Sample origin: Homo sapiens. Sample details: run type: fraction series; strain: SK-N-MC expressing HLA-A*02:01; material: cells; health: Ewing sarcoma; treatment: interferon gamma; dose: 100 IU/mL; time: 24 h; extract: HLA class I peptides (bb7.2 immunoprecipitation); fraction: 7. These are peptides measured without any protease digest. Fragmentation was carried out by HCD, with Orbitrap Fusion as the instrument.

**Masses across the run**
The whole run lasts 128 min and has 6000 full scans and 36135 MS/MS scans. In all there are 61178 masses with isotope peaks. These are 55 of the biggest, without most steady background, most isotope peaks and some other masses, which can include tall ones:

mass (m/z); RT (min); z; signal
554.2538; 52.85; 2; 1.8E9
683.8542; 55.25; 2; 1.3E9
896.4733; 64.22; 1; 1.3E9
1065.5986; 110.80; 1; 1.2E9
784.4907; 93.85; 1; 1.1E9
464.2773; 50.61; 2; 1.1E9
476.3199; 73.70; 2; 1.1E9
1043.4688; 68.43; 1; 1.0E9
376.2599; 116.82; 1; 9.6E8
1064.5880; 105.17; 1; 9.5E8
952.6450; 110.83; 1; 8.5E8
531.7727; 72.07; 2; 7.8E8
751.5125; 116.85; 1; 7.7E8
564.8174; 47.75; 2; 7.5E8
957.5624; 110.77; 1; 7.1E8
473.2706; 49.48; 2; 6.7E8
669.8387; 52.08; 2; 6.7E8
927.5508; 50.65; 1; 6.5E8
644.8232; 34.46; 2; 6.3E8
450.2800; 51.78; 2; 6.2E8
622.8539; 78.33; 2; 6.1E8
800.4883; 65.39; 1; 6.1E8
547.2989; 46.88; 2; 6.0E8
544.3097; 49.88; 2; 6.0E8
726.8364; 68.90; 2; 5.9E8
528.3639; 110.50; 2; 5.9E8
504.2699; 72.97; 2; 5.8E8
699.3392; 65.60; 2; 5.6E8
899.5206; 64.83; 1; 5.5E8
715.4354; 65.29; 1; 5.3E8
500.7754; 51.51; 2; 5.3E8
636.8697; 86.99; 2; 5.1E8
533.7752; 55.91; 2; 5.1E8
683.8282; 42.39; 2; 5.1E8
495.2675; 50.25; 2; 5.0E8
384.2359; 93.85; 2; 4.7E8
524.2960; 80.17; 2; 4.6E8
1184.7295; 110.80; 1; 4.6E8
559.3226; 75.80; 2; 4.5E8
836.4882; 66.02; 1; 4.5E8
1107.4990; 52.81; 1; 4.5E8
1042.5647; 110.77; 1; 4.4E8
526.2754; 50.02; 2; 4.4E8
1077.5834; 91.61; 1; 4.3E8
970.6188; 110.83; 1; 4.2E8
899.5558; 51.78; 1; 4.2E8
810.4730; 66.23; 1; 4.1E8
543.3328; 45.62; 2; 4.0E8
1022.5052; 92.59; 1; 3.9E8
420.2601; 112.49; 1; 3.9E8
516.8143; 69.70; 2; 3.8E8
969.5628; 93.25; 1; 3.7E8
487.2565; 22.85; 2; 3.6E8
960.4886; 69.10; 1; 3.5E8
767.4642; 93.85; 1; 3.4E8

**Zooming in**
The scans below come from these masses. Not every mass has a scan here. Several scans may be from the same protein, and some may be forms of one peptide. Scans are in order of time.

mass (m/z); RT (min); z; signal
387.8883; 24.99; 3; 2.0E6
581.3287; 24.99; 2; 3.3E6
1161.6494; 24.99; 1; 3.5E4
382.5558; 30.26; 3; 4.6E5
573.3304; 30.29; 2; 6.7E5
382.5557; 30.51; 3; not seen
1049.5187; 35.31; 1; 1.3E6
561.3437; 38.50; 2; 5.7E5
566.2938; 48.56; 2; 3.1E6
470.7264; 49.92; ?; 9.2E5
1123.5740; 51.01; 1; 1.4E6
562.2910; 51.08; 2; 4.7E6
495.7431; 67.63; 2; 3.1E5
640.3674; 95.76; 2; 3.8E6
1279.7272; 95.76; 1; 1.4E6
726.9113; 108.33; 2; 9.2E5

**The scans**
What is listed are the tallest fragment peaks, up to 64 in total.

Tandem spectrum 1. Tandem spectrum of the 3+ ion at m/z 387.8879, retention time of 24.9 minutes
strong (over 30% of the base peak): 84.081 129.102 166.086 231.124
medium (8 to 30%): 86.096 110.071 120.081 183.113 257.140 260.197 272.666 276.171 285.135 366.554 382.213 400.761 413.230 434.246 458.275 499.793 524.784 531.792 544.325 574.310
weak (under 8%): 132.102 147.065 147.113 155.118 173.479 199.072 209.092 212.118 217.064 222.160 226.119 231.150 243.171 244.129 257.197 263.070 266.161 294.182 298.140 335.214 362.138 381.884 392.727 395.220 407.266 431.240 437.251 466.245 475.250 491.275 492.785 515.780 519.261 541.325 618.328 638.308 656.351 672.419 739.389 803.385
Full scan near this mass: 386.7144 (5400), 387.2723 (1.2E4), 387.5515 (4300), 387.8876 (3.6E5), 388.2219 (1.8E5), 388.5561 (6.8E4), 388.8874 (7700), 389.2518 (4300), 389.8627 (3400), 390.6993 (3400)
Peptide call: VM[+15.9949]DKKHFKL (confidence 99%)
Annotated peaks: {"84.081": "K-NH3 immonium", "531.792": "y8++", "86.096": "L/I immonium", "110.071": "H immonium", "366.554": "p-CH4SO+++", "120.081": "F immonium", "458.275": "y7++", "260.197": "y2", "400.761": "y6++", "544.325": "y4", "499.793": "y8-CH4SO++", "413.230": "int. KHF", "272.666": "y4++", "183.113": "b2-CH4SO", "382.213": "p-NH3+++", "541.325": "int. KKHF", "132.102": "y1", "407.266": "y3", "381.884": "p-H2O+++", "672.419": "y5", "515.780": "b8++", "362.138": "b3", "243.171": "y2-NH3", "618.328": "b5", "519.261": "int. M[+15.9949]DKK", "298.140": "b3-CH4SO"}

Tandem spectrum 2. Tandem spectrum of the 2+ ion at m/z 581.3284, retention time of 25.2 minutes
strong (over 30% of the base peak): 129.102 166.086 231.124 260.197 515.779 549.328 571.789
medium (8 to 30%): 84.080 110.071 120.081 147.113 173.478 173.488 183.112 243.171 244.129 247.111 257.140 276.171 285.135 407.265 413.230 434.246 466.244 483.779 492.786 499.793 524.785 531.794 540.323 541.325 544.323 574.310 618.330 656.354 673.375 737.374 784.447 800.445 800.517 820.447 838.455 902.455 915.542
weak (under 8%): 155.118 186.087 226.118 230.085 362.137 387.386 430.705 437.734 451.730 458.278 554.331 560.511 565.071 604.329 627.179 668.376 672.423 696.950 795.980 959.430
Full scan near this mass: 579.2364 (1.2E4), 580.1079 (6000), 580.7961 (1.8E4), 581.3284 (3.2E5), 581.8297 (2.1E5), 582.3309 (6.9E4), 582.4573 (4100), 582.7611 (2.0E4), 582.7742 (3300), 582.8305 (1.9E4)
Same neutral mass as scan 1, at another charge and at about the same time. Recurring here: scan 1's b5, b8++, y2, y3, y4, y5, y7++ and y8++.
Peptide call: VM[+15.9949]DKKHFKL (confidence 99%)
Annotated peaks: {"549.328": "p-CH4SO++", "515.779": "b8++", "260.197": "y2", "915.542": "y7", "84.080": "K-NH3 immonium", "531.794": "y8++", "541.325": "int. KKHF", "544.323": "y4", "902.455": "b7", "838.455": "b7-CH4SO", "407.265": "y3", "800.517": "y6", "499.793": "y8-CH4SO++", "413.230": "int. KHF", "618.330": "b5", "183.112": "b2-CH4SO", "110.071": "H immonium", "737.374": "b6-H2O", "247.111": "b2", "120.081": "F immonium", "243.171": "y2-NH3", "672.423": "y5", "554.331": "b5-CH4SO", "458.278": "y7++", "362.137": "b3", "451.730": "b7++"}

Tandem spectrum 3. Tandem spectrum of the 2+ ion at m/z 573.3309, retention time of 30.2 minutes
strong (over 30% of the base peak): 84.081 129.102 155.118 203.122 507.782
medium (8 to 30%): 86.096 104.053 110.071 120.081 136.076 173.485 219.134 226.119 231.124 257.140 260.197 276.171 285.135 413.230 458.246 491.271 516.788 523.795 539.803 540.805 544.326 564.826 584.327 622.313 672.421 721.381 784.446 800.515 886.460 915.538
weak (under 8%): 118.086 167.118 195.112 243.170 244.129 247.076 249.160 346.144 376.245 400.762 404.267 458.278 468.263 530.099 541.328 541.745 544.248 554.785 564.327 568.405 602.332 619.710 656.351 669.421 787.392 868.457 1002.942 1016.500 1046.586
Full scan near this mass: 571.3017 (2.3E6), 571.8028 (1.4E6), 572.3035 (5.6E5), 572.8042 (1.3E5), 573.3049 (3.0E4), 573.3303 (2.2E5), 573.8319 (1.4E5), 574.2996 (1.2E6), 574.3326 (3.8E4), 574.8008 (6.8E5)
Relative to scan 1, this peptide measures about 15.99 Da lighter. The peaks in common include scan 1's y2, y4, y5, y6++ and y7++. Shifted by that mass, divided by the ion's charge: scan 1's b3 to 346.144, b5 to 602.332, b8++ to 507.782, y8++ to 523.795.
Peptide call: VMDKKHFKL (confidence 99%)
Annotated peaks: {"84.081": "K-NH3 immonium", "203.122": "a2", "507.782": "b8++", "915.538": "y7", "260.197": "y2", "110.071": "H immonium", "523.795": "y8++", "544.326": "y4", "86.096": "L/I immonium", "721.381": "b6-H2O", "413.230": "int. KHF", "800.515": "y6", "886.460": "b7", "104.053": "M immonium", "564.826": "p-H2O++ iso1", "672.421": "y5", "120.081": "F immonium", "584.327": "b5-H2O", "564.327": "p-H2O++", "541.328": "int. KKHF", "868.457": "b7-H2O", "458.278": "y7++", "602.332": "b5", "1046.586": "y8", "400.762": "y6++", "346.144": "b3", "243.170": "y2-NH3"}

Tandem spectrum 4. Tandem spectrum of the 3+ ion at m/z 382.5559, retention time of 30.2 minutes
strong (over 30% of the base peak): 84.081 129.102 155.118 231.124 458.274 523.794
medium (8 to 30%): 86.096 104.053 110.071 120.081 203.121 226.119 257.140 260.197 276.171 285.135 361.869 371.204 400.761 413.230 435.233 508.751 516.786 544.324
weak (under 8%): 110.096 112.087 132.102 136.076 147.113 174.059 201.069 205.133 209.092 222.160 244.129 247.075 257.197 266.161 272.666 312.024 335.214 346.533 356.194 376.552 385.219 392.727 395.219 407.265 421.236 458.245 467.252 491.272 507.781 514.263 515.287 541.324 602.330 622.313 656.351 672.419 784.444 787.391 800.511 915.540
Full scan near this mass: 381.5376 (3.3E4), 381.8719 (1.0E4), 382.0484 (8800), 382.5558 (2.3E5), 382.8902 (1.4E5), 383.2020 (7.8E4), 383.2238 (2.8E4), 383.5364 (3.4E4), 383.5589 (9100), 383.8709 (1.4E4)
The same neutral mass as scan 3, at another charge and at about the same time. The peaks in common include that scan's y2, y4, y5, y6, y6++, y7, y7++ and y8++.
Peptide call: VMDKKHFKL (confidence 99%)
Annotated peaks: {"523.794": "y8++", "84.081": "K-NH3 immonium", "458.274": "y7++", "86.096": "L/I immonium", "104.053": "M immonium", "203.121": "a2", "110.071": "H immonium", "400.761": "y6++", "260.197": "y2", "120.081": "F immonium", "413.230": "int. KHF", "544.324": "y4", "672.419": "y5", "541.324": "int. KKHF", "407.265": "y3", "132.102": "y1", "915.540": "y7", "272.666": "y4++", "376.552": "p-H2O+++", "507.781": "b8++", "602.330": "b5", "800.511": "y6"}

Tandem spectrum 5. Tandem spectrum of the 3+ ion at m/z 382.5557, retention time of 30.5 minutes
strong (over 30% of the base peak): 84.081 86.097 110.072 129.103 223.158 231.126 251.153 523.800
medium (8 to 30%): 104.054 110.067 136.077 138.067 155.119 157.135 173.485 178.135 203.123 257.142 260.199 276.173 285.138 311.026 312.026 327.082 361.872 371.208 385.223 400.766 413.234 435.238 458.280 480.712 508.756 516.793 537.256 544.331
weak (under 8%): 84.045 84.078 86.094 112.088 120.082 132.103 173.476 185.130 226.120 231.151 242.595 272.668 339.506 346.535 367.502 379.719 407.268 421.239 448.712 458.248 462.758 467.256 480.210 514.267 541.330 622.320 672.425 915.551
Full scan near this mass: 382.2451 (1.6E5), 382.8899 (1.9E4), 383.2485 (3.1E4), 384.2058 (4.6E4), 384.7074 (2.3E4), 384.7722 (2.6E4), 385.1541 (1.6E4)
Same precursor as scan 4 and at about the same time. The peaks in common include that scan's y3, y4, y4++, y5, y6++, y7, y7++ and y8++.
Peptide call: VMDKKHFKL (confidence 99%)
Annotated peaks: {"110.072": "H immonium", "86.097": "L/I immonium", "84.081": "K-NH3 immonium", "523.800": "y8++", "458.280": "y7++", "104.054": "M immonium", "203.123": "a2", "400.766": "y6++", "260.199": "y2", "413.234": "int. KHF", "544.331": "y4", "120.082": "F immonium", "132.103": "y1", "541.330": "int. KKHF", "672.425": "y5", "272.668": "y4++", "407.268": "y3", "915.551": "y7"}

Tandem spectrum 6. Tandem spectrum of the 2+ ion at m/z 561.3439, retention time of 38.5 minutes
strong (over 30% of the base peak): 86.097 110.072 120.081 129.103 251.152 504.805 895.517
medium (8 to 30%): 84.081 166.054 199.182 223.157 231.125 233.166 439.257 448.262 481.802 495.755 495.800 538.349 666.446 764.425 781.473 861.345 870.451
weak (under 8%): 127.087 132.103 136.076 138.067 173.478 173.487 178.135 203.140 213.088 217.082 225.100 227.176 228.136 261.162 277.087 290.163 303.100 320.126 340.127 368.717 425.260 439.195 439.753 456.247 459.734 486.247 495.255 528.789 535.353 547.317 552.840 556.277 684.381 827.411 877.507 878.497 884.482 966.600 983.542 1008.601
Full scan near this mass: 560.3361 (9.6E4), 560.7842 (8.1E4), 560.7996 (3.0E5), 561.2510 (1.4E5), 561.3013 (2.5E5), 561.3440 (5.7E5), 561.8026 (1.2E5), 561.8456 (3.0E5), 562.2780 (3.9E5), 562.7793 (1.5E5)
Peptide call: ILNDKRHIL (confidence 99%)
Annotated peaks: {"86.097": "L/I immonium", "110.072": "H immonium", "895.517": "y7", "251.152": "int. HI", "504.805": "y8++", "223.157": "int. HI-CO", "84.081": "K-NH3 immonium", "666.446": "y5", "199.182": "a2", "448.262": "y7++", "495.800": "b8++", "538.349": "y4", "439.257": "b7++", "781.473": "y6", "227.176": "b2", "878.497": "y7-NH3", "877.507": "b7", "439.753": "y7-NH3++", "228.136": "int. LN", "261.162": "y4-NH3++", "1008.601": "y8", "132.103": "y1", "535.353": "int. KRHI", "456.247": "b4"}

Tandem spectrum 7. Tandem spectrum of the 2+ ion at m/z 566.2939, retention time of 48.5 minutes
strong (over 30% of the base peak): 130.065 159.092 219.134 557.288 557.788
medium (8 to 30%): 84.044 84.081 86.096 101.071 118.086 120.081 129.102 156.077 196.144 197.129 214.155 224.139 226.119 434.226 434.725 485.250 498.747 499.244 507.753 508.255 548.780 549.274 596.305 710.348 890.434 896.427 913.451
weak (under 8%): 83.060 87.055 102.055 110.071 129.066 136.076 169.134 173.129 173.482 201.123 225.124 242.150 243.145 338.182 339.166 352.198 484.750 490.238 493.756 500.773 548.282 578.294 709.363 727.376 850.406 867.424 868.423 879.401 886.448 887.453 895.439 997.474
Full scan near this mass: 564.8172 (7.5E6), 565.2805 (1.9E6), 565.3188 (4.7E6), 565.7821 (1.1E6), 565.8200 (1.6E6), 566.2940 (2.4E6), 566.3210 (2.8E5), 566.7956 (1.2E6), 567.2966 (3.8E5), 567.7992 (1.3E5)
Peptide call: QLNKENWTV (confidence 99%)
Annotated peaks: {"557.788": "p-H2O++ iso1", "557.288": "p-H2O++", "159.092": "W immonium", "219.134": "y2", "508.255": "b8++ iso1", "507.753": "b8++", "86.096": "L/I immonium", "118.086": "y1", "84.081": "K-NH3 immonium", "84.044": "E-H2O immonium", "214.155": "a2", "499.244": "b8-NH3++", "710.348": "b6-NH3", "890.434": "y7", "896.427": "b7-NH3", "913.451": "b7", "101.071": "a1", "224.139": "b2-H2O", "498.747": "b8-H2O++", "596.305": "b5-NH3", "242.150": "b2", "338.182": "b3-H2O", "727.376": "b6", "709.363": "b6-H2O", "201.123": "y2-H2O", "997.474": "b8-NH3", "87.055": "N immonium", "225.124": "b2-NH3", "339.166": "b3-NH3", "895.439": "b7-H2O", "102.055": "E immonium", "243.145": "int. NK"}

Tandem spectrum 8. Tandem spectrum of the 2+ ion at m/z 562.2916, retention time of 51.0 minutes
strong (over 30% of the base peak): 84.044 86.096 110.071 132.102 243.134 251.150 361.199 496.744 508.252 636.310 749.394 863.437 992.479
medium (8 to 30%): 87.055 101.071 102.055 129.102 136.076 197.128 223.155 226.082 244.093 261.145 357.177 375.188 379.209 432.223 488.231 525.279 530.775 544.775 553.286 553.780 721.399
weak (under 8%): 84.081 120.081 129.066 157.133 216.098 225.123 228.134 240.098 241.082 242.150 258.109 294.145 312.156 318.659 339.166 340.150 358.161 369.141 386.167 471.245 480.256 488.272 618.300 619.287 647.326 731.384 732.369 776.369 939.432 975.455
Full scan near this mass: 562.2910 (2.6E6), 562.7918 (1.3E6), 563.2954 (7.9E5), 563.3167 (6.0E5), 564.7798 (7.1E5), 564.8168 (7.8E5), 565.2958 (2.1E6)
Peptide call: HLQEQLNEL (confidence 99%)
Annotated peaks: {"496.744": "b8++", "86.096": "L/I immonium", "749.394": "b6", "636.310": "b5", "863.437": "b7", "992.479": "b8", "251.150": "b2", "243.134": "y2-H2O", "110.071": "H immonium", "84.044": "E-H2O immonium", "361.199": "b3-H2O", "508.252": "b4", "132.102": "y1", "244.093": "int. NE", "553.780": "p-NH3++", "102.055": "E immonium", "223.155": "a2", "379.209": "b3", "553.286": "p-H2O++", "432.223": "b7++", "226.082": "int. NE-H2O", "261.145": "y2", "375.188": "y3", "87.055": "N immonium", "357.177": "y3-H2O", "488.231": "b8-NH3++", "101.071": "Q immonium", "721.399": "a6", "358.161": "y3-NH3", "386.167": "int. QEQ", "471.245": "y4-NH3", "216.098": "int. NE-CO", "228.134": "int. LN", "242.150": "int. LQ", "318.659": "b5++", "731.384": "b6-H2O", "618.300": "b5-H2O", "240.098": "int. QE-H2O", "975.455": "b8-NH3", "619.287": "b5-NH3", "258.109": "int. QE", "732.369": "b6-NH3", "488.272": "y4", "480.256": "a4"}

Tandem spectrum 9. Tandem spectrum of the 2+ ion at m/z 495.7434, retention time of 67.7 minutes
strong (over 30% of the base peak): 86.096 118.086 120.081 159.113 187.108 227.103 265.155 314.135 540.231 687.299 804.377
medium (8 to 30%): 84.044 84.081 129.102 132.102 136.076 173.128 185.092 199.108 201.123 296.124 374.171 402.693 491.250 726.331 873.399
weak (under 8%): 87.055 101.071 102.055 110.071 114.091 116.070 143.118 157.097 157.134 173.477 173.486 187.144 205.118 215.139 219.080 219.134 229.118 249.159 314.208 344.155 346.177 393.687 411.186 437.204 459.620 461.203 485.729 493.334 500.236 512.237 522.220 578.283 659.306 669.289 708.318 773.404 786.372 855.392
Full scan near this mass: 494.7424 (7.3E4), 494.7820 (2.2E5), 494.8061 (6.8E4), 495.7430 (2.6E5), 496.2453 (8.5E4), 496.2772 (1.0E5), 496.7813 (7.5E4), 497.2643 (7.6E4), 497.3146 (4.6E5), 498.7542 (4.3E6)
Peptide call: SVPESPEFV (confidence 85%)
Annotated peaks: {"120.081": "F immonium", "159.113": "a2", "118.086": "y1", "804.377": "y7", "540.231": "int. PESPE", "314.135": "int. PES", "687.299": "int. PESPEF", "227.103": "int. PE", "265.155": "y2", "187.108": "b2", "199.108": "int. PE-CO", "873.399": "b8", "726.331": "b7", "491.250": "y4", "296.124": "int. PES-H2O", "374.171": "int. PEF", "84.044": "E-H2O immonium", "185.092": "int. SP", "578.283": "y5", "102.055": "E immonium", "855.392": "b8-H2O", "500.236": "b5", "786.372": "y7-H2O", "157.097": "int. SP-CO", "461.203": "int. SPEF", "708.318": "b7-H2O", "411.186": "int. PESP"}

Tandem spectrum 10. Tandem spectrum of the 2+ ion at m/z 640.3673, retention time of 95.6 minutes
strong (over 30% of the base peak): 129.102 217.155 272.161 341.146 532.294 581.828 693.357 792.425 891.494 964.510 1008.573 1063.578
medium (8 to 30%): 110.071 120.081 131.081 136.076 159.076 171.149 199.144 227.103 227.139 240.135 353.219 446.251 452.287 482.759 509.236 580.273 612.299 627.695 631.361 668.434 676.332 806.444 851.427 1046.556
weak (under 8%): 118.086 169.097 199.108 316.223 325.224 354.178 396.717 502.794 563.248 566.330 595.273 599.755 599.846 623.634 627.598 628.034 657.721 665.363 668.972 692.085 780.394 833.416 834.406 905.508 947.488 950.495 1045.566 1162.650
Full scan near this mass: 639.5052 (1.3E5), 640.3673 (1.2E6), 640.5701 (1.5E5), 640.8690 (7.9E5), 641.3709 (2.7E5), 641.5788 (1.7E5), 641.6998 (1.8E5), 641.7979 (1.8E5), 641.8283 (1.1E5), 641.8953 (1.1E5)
Peptide call: SALPENPAALVVV (confidence 99%)
Annotated peaks: {"1063.578": "b11", "217.155": "y2", "341.146": "int. PEN", "272.161": "b3", "964.510": "b10", "1008.573": "y10", "580.273": "int. PENPAA", "851.427": "b9", "159.076": "b2", "612.299": "b6", "240.135": "int. PAA", "353.219": "int. PAAL", "668.434": "y7", "509.236": "int. PENPA", "452.287": "int. PAALV", "227.103": "int. PE", "199.144": "y2-H2O", "131.081": "a2", "1046.556": "b11-NH3", "631.361": "p-H2O++", "1162.650": "b12", "118.086": "y1", "834.406": "b9-NH3", "354.178": "int. NPAA", "316.223": "y3", "1045.566": "b11-H2O", "947.488": "b10-NH3", "833.416": "b9-H2O", "169.097": "int. PA", "595.273": "b6-NH3", "780.394": "b8", "199.108": "int. PE-CO"}

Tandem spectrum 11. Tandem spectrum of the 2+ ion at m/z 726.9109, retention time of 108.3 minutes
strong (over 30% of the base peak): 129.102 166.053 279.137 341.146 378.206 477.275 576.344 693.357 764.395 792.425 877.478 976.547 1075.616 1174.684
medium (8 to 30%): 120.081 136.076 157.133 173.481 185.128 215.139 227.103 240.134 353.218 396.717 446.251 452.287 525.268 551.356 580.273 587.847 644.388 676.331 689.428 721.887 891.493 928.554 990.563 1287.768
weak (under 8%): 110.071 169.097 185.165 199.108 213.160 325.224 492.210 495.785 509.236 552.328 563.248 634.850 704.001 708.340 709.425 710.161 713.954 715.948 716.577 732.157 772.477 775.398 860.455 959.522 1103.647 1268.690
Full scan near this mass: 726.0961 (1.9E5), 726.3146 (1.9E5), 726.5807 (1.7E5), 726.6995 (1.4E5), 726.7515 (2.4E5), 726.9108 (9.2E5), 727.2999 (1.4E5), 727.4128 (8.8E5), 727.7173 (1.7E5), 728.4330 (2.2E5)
Peptide call: ALPENPAALVVVLM[+15.9949] (confidence 99%)
Annotated peaks: {"279.137": "y2", "166.053": "y1", "1174.684": "b12", "976.547": "b10", "693.357": "b7", "477.275": "y4", "576.344": "y5", "341.146": "int. PEN", "378.206": "y3", "877.478": "b9", "1075.616": "b11", "764.395": "b8", "580.273": "int. PENPAA", "1287.768": "b13", "689.428": "y6", "928.554": "y9", "227.103": "int. PE", "452.287": "int. PAALV", "353.218": "int. PAAL", "240.134": "int. PAA", "525.268": "b5", "215.139": "y2-CH4SO", "157.133": "a2", "551.356": "int. PAALVV", "676.331": "b7-NH3", "185.128": "b2", "509.236": "int. PENPA", "185.165": "int. LV-CO", "169.097": "int. PA", "199.108": "int. PE-CO", "213.160": "int. LV", "959.522": "b10-NH3", "860.455": "b9-NH3", "1268.690": "y12"}

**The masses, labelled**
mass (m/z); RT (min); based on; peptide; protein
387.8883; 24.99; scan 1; VM[+15.9949]DKKHFKL; STARD7
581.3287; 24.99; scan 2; VM[+15.9949]DKKHFKL; STARD7
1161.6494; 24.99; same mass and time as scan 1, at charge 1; VM[+15.9949]DKKHFKL; STARD7
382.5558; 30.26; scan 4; VMDKKHFKL; STARD7
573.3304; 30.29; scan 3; VMDKKHFKL; STARD7
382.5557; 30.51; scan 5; VMDKKHFKL; STARD7
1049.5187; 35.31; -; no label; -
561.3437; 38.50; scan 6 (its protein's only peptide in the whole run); ILNDKRHIL; WDR48 (rests on one peptide)
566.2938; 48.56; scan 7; QLNKENWTV; CHAF1B
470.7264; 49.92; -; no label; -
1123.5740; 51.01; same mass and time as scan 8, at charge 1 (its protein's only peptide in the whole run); HLQEQLNEL; NF2 (rests on one peptide)
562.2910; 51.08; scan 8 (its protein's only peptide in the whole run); HLQEQLNEL; NF2 (rests on one peptide)
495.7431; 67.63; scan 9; SVPESPEFV; STARD7
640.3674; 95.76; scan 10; SALPENPAALVVV; MRC2
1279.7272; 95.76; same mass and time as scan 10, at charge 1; SALPENPAALVVV; MRC2
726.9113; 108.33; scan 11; ALPENPAALVVVLM[+15.9949]; MRC2

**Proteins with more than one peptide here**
- Scans 1, 2, 3, 4, 5 and 9: 2 peptides of StAR-related lipid transfer protein 7, mitochondrial (STARD7, Q9NQZ5). These scans cover residues 144-152 and 254-262 of its 370 residues.
- Scans 10 and 11: 2 peptides of C-type mannose receptor 2 (MRC2, Q9UBG0). These scans cover residues 1406-1420 of its 1479 residues.